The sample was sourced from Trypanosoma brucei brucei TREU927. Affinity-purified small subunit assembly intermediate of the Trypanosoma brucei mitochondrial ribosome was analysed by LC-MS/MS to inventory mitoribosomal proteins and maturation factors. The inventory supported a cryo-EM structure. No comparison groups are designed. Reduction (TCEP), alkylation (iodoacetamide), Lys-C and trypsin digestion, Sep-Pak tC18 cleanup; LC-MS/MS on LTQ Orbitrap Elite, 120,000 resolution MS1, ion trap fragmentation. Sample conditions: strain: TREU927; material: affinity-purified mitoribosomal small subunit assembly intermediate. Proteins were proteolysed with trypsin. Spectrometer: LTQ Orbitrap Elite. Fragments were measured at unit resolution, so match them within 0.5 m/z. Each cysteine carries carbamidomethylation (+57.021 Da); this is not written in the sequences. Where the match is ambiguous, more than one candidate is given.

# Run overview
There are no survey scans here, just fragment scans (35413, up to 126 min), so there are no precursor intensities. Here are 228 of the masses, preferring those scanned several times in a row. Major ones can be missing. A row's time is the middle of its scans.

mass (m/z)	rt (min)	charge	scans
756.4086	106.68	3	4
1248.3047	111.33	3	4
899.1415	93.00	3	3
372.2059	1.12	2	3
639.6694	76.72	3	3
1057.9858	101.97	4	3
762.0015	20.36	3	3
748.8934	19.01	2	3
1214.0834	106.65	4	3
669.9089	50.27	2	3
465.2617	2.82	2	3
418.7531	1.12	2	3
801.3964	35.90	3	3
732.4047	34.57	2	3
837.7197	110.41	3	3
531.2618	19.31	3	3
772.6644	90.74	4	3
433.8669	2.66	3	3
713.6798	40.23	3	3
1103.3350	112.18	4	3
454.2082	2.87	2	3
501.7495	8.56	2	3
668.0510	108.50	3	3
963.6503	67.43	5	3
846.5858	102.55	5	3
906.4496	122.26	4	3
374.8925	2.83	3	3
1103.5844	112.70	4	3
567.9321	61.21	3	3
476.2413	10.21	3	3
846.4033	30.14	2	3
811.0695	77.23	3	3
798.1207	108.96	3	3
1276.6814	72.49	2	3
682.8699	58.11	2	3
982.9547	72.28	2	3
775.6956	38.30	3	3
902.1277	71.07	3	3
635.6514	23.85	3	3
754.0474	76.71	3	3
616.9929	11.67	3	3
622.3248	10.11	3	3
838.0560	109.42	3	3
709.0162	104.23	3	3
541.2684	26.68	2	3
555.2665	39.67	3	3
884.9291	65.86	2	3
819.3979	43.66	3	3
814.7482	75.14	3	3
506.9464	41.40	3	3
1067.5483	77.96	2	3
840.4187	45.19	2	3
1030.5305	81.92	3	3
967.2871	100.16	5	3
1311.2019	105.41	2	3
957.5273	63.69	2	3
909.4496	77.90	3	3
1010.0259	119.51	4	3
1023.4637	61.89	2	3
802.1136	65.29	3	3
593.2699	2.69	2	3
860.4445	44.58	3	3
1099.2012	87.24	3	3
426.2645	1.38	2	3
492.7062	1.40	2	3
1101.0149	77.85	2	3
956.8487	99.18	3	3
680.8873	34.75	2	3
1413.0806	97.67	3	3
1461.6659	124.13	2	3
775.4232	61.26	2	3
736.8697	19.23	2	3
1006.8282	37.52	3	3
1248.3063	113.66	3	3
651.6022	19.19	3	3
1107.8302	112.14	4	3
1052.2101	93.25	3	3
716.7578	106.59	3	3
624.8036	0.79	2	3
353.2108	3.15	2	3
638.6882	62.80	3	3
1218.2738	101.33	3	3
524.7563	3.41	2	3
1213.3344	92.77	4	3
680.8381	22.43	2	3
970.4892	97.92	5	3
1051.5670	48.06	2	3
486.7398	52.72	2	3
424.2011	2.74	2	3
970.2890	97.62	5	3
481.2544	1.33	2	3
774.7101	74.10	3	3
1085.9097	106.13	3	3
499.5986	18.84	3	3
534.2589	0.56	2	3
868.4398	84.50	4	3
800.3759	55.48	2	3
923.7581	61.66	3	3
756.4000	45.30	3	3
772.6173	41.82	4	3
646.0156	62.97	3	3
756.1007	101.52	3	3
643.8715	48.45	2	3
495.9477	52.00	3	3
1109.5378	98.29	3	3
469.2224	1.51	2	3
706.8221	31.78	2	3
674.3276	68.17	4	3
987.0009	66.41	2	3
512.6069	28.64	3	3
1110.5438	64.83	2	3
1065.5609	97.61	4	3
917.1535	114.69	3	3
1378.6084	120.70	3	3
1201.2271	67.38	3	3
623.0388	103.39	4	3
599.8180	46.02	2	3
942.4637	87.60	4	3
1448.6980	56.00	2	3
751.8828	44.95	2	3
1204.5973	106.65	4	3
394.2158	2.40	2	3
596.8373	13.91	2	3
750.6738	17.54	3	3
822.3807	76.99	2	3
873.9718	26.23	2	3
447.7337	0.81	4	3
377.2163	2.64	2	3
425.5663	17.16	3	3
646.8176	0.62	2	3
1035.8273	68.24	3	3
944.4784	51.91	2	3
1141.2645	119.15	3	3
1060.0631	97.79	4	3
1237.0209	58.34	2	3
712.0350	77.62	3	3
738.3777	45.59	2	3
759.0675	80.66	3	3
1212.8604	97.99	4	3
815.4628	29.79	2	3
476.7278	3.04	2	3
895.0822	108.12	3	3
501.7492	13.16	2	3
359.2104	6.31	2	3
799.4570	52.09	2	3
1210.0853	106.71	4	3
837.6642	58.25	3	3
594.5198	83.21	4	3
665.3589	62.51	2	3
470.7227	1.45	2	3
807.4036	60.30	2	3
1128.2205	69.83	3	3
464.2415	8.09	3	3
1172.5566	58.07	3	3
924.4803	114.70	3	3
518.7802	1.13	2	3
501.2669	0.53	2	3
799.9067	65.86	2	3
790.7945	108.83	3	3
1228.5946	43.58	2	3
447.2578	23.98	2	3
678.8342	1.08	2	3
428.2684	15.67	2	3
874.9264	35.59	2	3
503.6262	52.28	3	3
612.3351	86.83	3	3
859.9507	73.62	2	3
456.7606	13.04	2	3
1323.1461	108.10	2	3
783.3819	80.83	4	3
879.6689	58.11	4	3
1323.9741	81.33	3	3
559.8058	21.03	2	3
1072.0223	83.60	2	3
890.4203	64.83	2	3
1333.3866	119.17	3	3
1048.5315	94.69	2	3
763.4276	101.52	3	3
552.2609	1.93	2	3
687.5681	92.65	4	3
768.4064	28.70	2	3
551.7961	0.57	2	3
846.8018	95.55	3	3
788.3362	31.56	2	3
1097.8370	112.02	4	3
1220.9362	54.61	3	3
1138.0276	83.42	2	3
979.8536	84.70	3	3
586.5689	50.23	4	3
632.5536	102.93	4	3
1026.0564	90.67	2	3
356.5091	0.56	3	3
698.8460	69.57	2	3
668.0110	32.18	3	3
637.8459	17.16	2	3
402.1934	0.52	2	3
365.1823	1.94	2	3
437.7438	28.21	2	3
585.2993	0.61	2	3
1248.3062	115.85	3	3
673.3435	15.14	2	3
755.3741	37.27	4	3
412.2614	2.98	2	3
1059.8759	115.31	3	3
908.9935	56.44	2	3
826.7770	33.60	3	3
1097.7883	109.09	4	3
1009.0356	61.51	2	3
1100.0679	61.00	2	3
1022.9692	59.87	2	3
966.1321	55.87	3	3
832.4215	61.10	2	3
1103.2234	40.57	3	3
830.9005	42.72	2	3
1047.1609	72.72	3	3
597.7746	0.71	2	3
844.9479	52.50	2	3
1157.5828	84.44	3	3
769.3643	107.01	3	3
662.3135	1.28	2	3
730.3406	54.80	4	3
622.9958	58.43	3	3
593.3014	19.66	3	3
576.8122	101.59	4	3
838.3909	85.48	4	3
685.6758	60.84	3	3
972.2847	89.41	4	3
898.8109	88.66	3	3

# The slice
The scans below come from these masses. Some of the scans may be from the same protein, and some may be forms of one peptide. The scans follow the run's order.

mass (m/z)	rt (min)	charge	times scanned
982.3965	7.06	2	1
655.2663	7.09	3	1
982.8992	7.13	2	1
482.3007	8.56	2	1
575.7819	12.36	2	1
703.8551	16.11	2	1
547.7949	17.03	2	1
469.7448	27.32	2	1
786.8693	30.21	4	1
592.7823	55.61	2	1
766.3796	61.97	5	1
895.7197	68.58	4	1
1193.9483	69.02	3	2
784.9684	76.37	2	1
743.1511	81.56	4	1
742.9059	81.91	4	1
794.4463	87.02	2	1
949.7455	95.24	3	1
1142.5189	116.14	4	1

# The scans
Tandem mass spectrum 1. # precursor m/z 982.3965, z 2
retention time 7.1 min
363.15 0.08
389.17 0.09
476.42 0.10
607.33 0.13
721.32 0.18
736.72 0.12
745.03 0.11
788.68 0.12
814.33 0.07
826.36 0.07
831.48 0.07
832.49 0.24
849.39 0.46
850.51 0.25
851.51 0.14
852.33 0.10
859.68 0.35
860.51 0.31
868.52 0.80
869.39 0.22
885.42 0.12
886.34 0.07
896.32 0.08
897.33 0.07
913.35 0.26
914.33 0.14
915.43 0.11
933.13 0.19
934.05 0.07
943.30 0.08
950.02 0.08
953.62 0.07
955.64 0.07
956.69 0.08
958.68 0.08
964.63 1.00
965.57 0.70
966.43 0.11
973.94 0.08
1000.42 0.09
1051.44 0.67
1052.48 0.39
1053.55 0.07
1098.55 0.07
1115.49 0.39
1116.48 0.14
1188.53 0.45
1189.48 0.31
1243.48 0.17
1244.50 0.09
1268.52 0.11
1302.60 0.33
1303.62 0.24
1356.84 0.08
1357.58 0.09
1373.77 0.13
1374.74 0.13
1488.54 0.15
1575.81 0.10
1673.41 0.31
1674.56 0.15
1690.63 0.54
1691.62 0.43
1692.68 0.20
Labelled peaks:
* 389.17 = b3 or y3
* 607.33 = y5
* 721.32 = y6
* 745.03 = y13 2+ or b13 2+
* 788.68 = y14 2+ or b14 2+
* 831.48 = y7-H2O
* 849.39 = y7
* 850.51 = y7 isotope
* 868.52 = y15 2+
* 896.32 = b8-NH3
* 913.35 = b8
* 914.33 = b8 isotope
* 933.13 = y16 2+
* 964.63 = y8
* 965.57 = y8 isotope
* 1000.42 = b9
* 1051.44 = y9
* 1052.48 = y9 isotope
* 1098.55 = b10-NH3
* 1115.49 = b10
* 1116.48 = b10 isotope
* 1188.53 = y10
* 1189.48 = y10 isotope
* 1243.48 = b11
* 1244.50 = b11 isotope
* 1302.60 = y11
* 1303.62 = y11 isotope
* 1357.58 = b12
* 1373.77 = y12
* 1374.74 = y12 isotope
* 1488.54 = b13 or y13
* 1575.81 = y14
* 1690.63 = b15
* 1691.62 = b15 isotope
Putative peptide: VECSDANHSDQNMSDVR, probability 99%

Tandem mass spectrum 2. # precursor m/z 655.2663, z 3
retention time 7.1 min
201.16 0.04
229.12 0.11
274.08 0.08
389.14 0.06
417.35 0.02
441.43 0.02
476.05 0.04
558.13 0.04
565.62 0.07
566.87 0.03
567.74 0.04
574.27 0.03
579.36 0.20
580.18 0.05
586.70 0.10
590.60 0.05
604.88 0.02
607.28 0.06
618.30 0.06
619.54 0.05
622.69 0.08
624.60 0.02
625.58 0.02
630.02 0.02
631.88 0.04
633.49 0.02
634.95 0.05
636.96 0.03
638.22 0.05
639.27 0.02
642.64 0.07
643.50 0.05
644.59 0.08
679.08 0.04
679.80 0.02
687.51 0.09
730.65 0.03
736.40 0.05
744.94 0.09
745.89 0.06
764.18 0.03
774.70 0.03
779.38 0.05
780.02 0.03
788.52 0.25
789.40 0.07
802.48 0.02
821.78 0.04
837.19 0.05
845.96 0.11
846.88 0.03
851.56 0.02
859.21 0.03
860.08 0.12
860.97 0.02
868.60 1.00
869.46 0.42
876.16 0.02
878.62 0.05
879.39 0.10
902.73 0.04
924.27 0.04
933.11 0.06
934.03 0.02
Labelled peaks:
* 201.16 = a2
* 229.12 = b2
* 274.08 = y2
* 579.36 = y15 3+
* 607.28 = y5
* 622.69 = b11 2+
* 687.51 = y12 2+
* 744.94 = y13 2+ or b13 2+
* 788.52 = y14 2+ or b14 2+
* 845.96 = b15 2+
* 868.60 = y15 2+
Putative peptide: VECSDANHSDQNMSDVR, probability 99%

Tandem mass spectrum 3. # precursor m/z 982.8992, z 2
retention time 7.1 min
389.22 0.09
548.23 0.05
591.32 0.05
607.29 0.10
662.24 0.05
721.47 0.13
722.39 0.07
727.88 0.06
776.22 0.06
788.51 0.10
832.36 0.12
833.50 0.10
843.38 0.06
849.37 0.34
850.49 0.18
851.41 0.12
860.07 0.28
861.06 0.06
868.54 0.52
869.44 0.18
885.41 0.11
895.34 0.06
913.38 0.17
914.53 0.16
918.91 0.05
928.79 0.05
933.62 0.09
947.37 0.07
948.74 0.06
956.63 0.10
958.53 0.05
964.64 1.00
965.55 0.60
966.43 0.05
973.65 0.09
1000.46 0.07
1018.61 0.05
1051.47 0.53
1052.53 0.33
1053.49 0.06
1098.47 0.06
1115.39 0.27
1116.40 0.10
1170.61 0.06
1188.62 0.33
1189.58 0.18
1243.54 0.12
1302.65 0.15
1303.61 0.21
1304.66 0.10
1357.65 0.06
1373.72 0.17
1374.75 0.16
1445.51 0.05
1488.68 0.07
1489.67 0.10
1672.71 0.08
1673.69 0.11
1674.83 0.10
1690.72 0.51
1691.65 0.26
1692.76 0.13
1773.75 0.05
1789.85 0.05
Labelled peaks:
* 389.22 = b3 or y3
* 591.32 = b5
* 607.29 = y5
* 662.24 = b6
* 721.47 = y6
* 722.39 = y6 isotope
* 788.51 = y14 2+ or b14 2+
* 832.36 = y7-NH3
* 849.37 = y7
* 850.49 = y7 isotope
* 868.54 = y15 2+
* 885.41 = a8
* 913.38 = b8
* 964.64 = y8
* 965.55 = y8 isotope
* 973.65 = p-H2O 2+
* 1000.46 = b9
* 1051.47 = y9
* 1052.53 = y9 isotope
* 1098.47 = b10-NH3
* 1115.39 = b10
* 1116.40 = b10 isotope
* 1170.61 = y10-H2O
* 1188.62 = y10
* 1189.58 = y10 isotope
* 1243.54 = b11
* 1302.65 = y11
* 1357.65 = b12
* 1373.72 = y12
* 1374.75 = y12 isotope
* 1672.71 = b15-H2O
* 1673.69 = b15-NH3
* 1674.83 = b15-NH3 isotope
* 1690.72 = b15
* 1691.65 = b15 isotope
* 1789.85 = b16
Putative peptide: VECSDANHSDQNMSDVR picked at isotope +1, probability 99%

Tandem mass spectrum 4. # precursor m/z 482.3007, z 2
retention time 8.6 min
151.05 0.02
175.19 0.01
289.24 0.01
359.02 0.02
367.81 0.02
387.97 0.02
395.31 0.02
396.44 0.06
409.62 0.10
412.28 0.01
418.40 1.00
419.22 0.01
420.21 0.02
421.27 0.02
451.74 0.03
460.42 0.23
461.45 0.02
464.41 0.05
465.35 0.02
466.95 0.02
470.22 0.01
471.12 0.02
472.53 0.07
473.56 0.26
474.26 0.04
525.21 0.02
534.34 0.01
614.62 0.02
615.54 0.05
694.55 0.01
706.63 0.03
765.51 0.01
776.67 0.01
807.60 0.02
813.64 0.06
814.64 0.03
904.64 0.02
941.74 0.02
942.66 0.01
Labelled peaks: nothing assigned
Putative peptide: unassigned

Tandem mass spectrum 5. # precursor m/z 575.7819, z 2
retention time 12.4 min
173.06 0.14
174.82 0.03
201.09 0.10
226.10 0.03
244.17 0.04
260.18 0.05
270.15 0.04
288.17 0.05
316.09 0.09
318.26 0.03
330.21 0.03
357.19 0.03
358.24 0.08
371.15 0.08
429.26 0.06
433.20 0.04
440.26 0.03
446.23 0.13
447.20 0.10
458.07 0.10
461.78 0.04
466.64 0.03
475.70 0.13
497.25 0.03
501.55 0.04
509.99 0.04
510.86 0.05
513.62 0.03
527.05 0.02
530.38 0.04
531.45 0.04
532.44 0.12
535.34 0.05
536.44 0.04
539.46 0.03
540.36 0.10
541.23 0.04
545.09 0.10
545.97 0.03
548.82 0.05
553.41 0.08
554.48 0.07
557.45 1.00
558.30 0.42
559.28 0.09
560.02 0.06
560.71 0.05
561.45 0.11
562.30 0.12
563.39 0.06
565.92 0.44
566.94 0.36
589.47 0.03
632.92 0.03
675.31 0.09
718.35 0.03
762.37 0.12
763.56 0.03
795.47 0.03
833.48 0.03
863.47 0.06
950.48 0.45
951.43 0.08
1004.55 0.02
Labelled peaks:
* 173.06 = a2
* 201.09 = b2
* 244.17 = y2-NH3
* 260.18 = a3
* 270.15 = b3-H2O
* 288.17 = b3
* 318.26 = y3
* 371.15 = b4-H2O
* 433.20 = y4
* 475.70 = y9 2+
* 532.44 = y10 2+
* 562.30 = y5
* 589.47 = b6
* 675.31 = y6
* 718.35 = b7
* 762.37 = y7
* 763.56 = y7 isotope
* 833.48 = b8
* 863.47 = y8
* 950.48 = y9
* 951.43 = y9 isotope
* 1004.55 = b10
Putative peptide: SISTSLEDGNK, probability 99%

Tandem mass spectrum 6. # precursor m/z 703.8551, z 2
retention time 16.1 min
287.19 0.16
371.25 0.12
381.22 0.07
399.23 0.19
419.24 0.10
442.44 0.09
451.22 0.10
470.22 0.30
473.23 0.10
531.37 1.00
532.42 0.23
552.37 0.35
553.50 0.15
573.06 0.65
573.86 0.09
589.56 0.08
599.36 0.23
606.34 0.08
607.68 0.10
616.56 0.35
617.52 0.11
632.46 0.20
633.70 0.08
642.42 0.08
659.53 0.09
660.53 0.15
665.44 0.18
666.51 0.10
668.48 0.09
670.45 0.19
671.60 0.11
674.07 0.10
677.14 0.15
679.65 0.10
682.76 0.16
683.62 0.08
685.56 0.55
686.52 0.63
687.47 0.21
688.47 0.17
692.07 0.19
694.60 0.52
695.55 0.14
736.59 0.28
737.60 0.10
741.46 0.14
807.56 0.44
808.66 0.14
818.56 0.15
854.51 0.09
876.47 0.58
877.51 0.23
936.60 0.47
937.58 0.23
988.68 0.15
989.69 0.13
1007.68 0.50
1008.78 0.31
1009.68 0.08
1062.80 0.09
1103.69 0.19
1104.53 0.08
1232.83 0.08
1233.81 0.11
Labelled peaks:
* 371.25 = a4
* 381.22 = b4-H2O
* 399.23 = b4
* 451.22 = y3
* 470.22 = b5
* 552.37 = y4
* 553.50 = y4 isotope
* 573.06 = y10 2+
* 599.36 = b6
* 616.56 = y11 2+ or b12 2+
* 642.42 = a7
* 665.44 = y5
* 666.51 = y5 isotope
* 670.45 = b7
* 694.60 = p-H2O 2+
* 736.59 = y6
* 737.60 = y6 isotope
* 741.46 = b8
* 807.56 = y7
* 808.66 = y7 isotope
* 854.51 = b9
* 936.60 = y8
* 937.58 = y8 isotope
* 1007.68 = y9
* 1008.78 = y9 isotope
Putative peptide: SSSHAEAAITYIR picked at isotope +1, probability 90%; alternatively FRDAVDGDSVAVR, probability 5%
The evidence is split between these peptides.

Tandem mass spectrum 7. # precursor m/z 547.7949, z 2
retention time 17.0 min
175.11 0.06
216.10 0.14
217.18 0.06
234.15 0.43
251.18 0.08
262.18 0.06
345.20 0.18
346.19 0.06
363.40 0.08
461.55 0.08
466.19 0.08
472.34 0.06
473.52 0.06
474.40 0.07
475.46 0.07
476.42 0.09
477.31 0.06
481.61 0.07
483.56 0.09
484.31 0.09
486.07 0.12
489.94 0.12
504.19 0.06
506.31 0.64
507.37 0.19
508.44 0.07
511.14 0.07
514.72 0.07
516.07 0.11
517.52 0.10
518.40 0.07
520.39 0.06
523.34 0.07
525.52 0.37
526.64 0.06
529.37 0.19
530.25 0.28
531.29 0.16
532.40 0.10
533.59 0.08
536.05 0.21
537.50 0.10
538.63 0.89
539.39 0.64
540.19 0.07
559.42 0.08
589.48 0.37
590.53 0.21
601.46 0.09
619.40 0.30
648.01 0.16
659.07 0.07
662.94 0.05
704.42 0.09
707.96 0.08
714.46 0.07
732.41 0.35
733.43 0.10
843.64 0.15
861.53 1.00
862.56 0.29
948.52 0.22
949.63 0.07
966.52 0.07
Labelled peaks:
* 216.10 = y2-H2O or a2
* 234.15 = y2
* 345.20 = y3-H2O
* 363.40 = a3 or y3
* 476.42 = y4
* 506.31 = b4
* 507.37 = b4 isotope
* 538.63 = p-H2O 2+
* 589.48 = y5
* 601.46 = b5-H2O
* 619.40 = b5
* 704.42 = y6
* 714.46 = b6-H2O
* 732.41 = b6
* 733.43 = b6 isotope
* 861.53 = b7
* 862.56 = b7 isotope
* 948.52 = b8
* 949.63 = b8 isotope
Putative peptide: RSFDLIESK, probability 99%

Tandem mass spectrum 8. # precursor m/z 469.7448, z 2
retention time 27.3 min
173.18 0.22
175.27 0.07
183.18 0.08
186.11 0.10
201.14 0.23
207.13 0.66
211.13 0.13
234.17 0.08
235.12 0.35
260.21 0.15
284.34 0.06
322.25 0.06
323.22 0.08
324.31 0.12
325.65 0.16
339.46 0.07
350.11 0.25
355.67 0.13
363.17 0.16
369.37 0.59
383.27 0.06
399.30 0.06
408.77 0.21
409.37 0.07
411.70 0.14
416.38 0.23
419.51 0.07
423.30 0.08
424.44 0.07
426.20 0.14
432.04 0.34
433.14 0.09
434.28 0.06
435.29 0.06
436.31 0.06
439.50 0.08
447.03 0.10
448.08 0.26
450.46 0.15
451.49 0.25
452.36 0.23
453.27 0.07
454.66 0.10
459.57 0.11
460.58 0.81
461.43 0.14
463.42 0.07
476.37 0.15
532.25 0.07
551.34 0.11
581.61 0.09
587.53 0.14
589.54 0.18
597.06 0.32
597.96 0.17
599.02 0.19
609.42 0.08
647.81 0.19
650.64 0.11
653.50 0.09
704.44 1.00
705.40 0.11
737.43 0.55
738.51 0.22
Relative to scan 7, this peptide measures about 156.10 Da lighter. The peaks in common include that scan's y2, y4 and y6. Shifted by that mass: scan 7's b4 to 350.11 (b3 here).
Labelled peaks:
* 207.13 = a2
* 234.17 = y2
* 235.12 = b2
* 322.25 = a3
* 350.11 = b3
* 363.17 = y3
* 460.58 = p-H2O 2+
* 476.37 = y4
* 704.44 = y6
Putative peptide: SFDLIESK, probability 99%

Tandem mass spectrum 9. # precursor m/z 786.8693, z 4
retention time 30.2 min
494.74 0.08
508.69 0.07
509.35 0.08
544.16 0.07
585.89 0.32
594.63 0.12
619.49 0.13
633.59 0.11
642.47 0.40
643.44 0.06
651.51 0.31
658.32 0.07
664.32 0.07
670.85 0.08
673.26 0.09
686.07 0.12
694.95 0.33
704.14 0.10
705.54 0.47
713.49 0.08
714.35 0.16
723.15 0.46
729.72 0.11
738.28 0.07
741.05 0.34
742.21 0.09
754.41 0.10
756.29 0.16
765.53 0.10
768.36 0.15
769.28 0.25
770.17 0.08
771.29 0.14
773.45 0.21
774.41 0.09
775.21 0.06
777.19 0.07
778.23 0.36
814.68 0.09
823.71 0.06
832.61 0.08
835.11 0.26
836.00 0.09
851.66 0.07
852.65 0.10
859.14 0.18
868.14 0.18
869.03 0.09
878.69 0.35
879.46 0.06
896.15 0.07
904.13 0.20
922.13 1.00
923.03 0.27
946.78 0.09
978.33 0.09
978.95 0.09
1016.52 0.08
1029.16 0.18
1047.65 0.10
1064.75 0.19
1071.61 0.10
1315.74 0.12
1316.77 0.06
Labelled peaks: nothing assigned
Putative peptide: none found

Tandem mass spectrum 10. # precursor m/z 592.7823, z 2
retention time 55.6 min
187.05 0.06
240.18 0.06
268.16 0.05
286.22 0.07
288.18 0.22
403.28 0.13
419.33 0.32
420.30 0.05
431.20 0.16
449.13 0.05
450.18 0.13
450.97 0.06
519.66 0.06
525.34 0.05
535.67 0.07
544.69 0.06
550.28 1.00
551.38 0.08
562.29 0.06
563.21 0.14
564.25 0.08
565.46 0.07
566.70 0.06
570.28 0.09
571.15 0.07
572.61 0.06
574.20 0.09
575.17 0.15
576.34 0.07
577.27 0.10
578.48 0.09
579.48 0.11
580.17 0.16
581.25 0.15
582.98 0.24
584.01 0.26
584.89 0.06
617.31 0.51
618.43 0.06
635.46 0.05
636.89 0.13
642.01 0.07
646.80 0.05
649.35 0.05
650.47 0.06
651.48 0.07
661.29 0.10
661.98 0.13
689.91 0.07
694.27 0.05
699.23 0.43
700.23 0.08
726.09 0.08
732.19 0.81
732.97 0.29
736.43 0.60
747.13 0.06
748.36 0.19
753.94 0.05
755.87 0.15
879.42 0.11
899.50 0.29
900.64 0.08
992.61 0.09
Labelled peaks:
* 187.05 = b2
* 268.16 = b3-H2O
* 286.22 = b3
* 288.18 = y2
* 419.33 = y3
* 420.30 = y3 isotope
* 431.20 = b4-H2O
* 449.13 = b4
* 450.18 = y6 2+
* 550.28 = y4
* 551.38 = y4 isotope
* 584.01 = p-H2O 2+
* 617.31 = b5-H2O
* 618.43 = b5-H2O isotope
* 635.46 = b5
* 736.43 = y5
* 748.36 = b6-H2O
* 879.42 = b7-H2O
* 899.50 = y6
* 900.64 = y6 isotope
Putative peptide: EGVYWMMLR, probability 99%

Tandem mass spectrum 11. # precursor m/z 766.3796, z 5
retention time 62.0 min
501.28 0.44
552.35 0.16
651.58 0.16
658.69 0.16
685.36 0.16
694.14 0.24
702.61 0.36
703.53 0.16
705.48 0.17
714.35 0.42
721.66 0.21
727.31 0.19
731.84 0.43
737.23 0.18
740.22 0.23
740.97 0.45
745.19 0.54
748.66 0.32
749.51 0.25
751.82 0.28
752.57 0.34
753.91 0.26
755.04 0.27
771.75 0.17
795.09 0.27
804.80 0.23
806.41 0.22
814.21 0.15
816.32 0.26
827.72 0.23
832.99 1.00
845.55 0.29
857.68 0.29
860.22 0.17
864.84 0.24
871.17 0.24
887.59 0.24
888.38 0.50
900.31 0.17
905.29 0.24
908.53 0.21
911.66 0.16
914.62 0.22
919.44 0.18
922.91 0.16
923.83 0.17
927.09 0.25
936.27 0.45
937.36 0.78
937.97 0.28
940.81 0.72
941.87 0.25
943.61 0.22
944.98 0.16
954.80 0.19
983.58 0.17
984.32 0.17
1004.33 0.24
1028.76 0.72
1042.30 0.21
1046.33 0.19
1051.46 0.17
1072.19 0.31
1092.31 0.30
Labelled peaks: nothing assigned
Putative peptide: no confident match

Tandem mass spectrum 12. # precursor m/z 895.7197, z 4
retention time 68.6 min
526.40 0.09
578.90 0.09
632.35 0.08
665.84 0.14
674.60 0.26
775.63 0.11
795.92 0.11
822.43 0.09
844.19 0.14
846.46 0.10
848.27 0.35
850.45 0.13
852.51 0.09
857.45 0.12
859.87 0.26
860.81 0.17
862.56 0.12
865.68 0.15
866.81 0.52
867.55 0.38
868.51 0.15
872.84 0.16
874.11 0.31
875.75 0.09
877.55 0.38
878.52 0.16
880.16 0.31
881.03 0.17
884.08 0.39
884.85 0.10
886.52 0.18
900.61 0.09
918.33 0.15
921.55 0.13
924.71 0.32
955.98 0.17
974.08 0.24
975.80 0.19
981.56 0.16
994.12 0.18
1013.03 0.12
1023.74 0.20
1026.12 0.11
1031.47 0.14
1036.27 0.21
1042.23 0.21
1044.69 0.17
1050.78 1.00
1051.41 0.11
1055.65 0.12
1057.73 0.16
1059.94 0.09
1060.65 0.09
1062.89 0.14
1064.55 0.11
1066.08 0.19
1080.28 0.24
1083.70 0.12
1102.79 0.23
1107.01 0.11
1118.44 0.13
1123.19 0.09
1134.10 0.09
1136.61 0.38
Labelled peaks:
* 866.81 = b18 2+
* 974.08 = y16 2+
* 981.56 = y8 or b11-H2O
* 1023.74 = y17 2+
* 1050.78 = y28 3+
* 1080.28 = y18 2+
* 1136.61 = y31 3+
Putative peptide: TATGVGLNLTAANHVLVVDPWWNPAIEEQAVHR picked at isotope +1, probability 90%; alternatively TATGVGLN(deam)LTAANHVLVVDPWWNPAIEEQAVHR, probability 5%; alternatively TATGVGLNLTAAN(deam)HVLVVDPWWNPAIEEQAVHR, probability 5%
Either deamidation, or the instrument picked a heavier isotope.

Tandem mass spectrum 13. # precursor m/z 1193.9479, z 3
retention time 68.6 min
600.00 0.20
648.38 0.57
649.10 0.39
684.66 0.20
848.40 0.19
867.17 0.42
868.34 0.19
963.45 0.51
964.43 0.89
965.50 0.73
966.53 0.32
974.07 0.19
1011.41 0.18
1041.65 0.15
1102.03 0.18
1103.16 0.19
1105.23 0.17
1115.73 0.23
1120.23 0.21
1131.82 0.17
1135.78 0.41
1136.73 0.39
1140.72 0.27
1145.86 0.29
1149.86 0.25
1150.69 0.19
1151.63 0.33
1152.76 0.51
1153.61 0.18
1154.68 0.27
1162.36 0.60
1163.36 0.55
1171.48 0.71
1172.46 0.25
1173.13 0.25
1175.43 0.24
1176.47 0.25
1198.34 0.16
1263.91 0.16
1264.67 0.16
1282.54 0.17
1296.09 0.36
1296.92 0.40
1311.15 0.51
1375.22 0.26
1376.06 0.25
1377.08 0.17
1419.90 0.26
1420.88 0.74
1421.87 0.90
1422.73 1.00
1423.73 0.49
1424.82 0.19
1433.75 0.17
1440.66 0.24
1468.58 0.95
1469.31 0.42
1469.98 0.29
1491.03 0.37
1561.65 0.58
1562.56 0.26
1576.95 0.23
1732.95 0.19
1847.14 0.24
Labelled peaks:
* 867.17 = b18 2+
* 974.07 = y16 2+
* 1103.16 = y30 3+
* 1198.34 = y20 2+
* 1264.67 = b24 2+
* 1433.75 = y25 2+
* 1491.03 = y26 2+
* 1732.95 = y14 or b18
Putative peptide: TATGVGLNLTAAN(deam)HVLVVDPWWNPAIEEQAVHR, probability 55%; alternatively TATGVGLNLTAANHVLVVDPWWN(deam)PAIEEQAVHR, probability 10%; alternatively TATGVGLN(deam)LTAANHVLVVDPWWNPAIEEQAVHR, probability 5%
Positional isomers that this scan does not fully resolve.

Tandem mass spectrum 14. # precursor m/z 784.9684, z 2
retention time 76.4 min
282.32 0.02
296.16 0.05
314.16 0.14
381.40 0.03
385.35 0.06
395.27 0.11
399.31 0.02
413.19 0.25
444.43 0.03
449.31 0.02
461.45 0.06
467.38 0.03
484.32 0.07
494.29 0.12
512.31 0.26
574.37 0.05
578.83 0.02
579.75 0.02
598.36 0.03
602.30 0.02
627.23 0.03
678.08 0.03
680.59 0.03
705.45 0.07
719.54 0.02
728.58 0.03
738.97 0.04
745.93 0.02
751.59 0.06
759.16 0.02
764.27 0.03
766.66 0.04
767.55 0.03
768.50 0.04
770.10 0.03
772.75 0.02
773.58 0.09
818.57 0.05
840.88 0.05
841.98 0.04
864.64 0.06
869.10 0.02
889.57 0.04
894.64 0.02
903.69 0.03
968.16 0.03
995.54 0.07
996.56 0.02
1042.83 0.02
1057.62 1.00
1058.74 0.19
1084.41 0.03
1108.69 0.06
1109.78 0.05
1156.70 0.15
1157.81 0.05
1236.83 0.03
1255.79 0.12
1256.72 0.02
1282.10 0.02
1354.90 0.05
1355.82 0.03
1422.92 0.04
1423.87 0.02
Labelled peaks:
* 296.16 = b3-H2O
* 314.16 = b3
* 385.35 = a4
* 395.27 = b4-H2O
* 413.19 = b4
* 461.45 = y3
* 484.32 = a5
* 494.29 = b5-H2O
* 512.31 = b5
* 574.37 = y4
* 678.08 = y12 2+
* 680.59 = b7
* 705.45 = y5
* 751.59 = b8
* 818.57 = y6
* 864.64 = b9
* 889.57 = y7
* 995.54 = b10
* 996.56 = b10 isotope
* 1057.62 = y9
* 1058.74 = y9 isotope
* 1108.69 = b11
* 1109.78 = b11 isotope
* 1156.70 = y10
* 1157.81 = y10 isotope
* 1236.83 = b12
* 1255.79 = y11
* 1256.72 = y11 isotope
* 1354.90 = y12
* 1355.82 = y12 isotope
* 1422.92 = b13
* 1423.87 = b13 isotope
Putative peptide: TLVVVPAALMLQWK, probability 99%

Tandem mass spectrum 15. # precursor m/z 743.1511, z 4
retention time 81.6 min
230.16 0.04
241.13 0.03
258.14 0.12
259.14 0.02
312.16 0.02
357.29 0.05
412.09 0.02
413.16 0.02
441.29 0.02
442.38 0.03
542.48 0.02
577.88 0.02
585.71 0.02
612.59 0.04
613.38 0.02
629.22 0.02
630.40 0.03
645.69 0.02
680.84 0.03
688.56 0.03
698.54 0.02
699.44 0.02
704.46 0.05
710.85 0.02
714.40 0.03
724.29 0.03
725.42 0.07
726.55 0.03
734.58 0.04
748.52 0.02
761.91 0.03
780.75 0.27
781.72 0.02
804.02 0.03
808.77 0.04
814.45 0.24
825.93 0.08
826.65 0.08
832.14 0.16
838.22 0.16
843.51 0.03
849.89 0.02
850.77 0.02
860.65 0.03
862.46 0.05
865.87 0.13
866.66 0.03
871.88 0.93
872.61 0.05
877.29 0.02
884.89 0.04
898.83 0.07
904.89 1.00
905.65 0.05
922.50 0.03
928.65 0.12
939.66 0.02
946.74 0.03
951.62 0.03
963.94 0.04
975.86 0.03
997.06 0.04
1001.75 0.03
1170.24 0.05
Labelled peaks:
* 230.16 = a2
* 258.14 = b2
* 357.29 = b3
* 442.38 = y4
* 630.40 = b6
* 688.56 = y6
* 780.75 = y20 3+
* 814.45 = y21 3+
* 826.65 = y14 2+
* 832.14 = y22-H2O 3+
* 871.88 = y23 3+
* 904.89 = y24 3+
* 928.65 = y25 3+
* 997.06 = y17 2+
Putative peptide: WAVTATPLHNNIEDIQN(deam)LLHFVGLPR, probability 45%; alternatively WAVTATPLHNNIEDIQNLLHFVGLPR picked at isotope +1, probability 30%; alternatively WAVTATPLHNNIEDIQ(deam)NLLHFVGLPR, probability 10%
Either deamidation, or the instrument picked a heavier isotope.

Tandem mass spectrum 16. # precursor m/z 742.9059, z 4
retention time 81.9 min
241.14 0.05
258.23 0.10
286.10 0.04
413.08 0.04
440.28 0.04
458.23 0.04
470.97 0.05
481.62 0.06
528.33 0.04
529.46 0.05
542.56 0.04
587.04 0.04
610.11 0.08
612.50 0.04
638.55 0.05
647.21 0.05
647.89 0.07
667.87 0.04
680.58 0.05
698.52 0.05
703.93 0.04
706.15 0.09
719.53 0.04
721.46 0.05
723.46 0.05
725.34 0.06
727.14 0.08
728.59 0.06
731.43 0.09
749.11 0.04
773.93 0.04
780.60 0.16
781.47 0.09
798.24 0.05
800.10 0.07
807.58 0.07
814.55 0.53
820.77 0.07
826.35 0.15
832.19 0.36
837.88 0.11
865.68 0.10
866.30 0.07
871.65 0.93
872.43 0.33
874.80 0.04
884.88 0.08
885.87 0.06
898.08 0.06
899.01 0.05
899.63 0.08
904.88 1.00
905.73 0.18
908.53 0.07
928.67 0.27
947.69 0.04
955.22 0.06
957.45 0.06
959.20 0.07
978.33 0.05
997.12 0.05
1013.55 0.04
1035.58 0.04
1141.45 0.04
Labelled peaks:
* 258.23 = b2
* 440.28 = b4-H2O
* 458.23 = b4
* 529.46 = b5
* 780.60 = y20 3+
* 814.55 = y21 3+
* 826.35 = y14 2+
* 865.68 = y23-H2O 3+
* 871.65 = y23 3+
* 904.88 = y24 3+
* 928.67 = y25 3+
Putative peptide: WAVTATPLHNNIEDIQNLLHFVGLPR, probability 75%

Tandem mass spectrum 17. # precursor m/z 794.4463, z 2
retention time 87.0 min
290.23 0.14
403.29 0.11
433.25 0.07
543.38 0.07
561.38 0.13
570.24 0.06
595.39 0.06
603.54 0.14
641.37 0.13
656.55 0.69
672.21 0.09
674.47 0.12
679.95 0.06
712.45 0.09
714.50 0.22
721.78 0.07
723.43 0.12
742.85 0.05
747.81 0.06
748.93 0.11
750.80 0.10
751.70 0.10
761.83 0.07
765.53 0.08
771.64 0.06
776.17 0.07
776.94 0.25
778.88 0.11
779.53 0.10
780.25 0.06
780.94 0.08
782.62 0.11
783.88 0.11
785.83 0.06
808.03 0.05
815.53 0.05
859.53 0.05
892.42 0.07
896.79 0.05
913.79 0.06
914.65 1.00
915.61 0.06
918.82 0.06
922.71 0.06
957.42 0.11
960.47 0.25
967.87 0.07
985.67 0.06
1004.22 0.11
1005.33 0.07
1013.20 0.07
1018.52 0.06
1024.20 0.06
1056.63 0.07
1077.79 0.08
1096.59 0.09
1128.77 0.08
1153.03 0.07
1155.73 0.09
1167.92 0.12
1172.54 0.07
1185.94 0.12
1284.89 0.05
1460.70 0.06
Labelled peaks: nothing assigned
Putative peptide: no peptide assigned

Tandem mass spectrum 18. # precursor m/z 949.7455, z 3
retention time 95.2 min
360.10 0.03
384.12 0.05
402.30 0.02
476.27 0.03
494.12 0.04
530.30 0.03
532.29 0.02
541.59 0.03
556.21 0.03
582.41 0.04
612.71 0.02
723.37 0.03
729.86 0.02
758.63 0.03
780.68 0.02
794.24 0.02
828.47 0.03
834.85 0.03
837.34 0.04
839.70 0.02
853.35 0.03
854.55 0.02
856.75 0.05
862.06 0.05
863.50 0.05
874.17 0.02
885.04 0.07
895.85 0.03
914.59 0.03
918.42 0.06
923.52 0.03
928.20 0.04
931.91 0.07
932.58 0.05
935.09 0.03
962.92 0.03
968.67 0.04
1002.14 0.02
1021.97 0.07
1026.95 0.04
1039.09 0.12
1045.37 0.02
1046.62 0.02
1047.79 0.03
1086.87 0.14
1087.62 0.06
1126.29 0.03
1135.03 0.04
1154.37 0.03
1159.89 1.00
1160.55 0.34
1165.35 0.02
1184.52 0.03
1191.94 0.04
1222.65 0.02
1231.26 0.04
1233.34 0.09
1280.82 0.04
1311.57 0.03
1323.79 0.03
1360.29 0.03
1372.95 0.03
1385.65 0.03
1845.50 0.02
Labelled peaks: nothing assigned
Putative peptide: not identified

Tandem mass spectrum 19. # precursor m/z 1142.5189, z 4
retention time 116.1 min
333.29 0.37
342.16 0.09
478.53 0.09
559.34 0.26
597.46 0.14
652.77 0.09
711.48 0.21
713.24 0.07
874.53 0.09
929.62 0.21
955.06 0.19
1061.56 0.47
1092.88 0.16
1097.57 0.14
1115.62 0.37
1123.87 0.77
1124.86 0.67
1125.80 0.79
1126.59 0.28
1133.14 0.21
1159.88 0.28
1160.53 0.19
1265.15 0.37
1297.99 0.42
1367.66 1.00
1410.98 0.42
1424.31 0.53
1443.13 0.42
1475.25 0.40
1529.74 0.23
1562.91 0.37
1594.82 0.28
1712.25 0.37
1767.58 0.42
Labelled peaks: nothing assigned
Putative peptide: no confident match

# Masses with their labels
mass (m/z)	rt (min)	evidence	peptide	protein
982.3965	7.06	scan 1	VECSDANHSDQNMSDVR	DNA repair protein, putative (Q384L8)
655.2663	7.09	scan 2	VECSDANHSDQNMSDVR	DNA repair protein, putative (Q384L8)
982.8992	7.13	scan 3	VECSDANHSDQNMSDVR picked at isotope +1	DNA repair protein, putative (Q384L8)
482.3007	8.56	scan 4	not assigned	-
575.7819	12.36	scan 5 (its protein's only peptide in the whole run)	SISTSLEDGNK	Uncharacterized protein (Q38DZ0) (rests on one peptide)
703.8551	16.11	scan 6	SSSHAEAAITYIR picked at isotope +1	Tb08.11J15.120
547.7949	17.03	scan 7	RSFDLIESK	DNA repair protein, putative (Q384L8)
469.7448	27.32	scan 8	SFDLIESK	DNA repair protein, putative (Q384L8)
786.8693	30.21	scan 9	not assigned	-
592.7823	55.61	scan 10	EGVYWMMLR	DNA repair protein, putative (Q384L8)
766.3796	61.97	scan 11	not assigned	-
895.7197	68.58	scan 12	TATGVGLNLTAANHVLVVDPWWNPAIEEQAVHR picked at isotope +1	DNA repair protein, putative (Q384L8)
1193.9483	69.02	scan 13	TATGVGLNLTAAN(deam)HVLVVDPWWNPAIEEQAVHR (uncertain)	DNA repair protein, putative (Q384L8), if the peptide is right
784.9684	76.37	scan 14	TLVVVPAALMLQWK	DNA repair protein, putative (Q384L8)
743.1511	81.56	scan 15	WAVTATPLHNNIEDIQN(deam)LLHFVGLPR (uncertain)	DNA repair protein, putative (Q384L8)
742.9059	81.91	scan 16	WAVTATPLHNNIEDIQNLLHFVGLPR (uncertain)	DNA repair protein, putative (Q384L8), if the peptide is right
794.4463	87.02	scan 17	not assigned	-
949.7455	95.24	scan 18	not assigned	-
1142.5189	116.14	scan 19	not assigned	-

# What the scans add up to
- Scans 1, 2, 3, 7, 8, 10, 12, 14 and 15: 7 peptides of DNA repair protein, putative (Tb11.01.0530, Q384L8). These scans cover residues 61-69, 154-170, 201-209, 213-226, 332-357 and 633-665 of its 762 residues. Scans 13 and 16 may belong here too.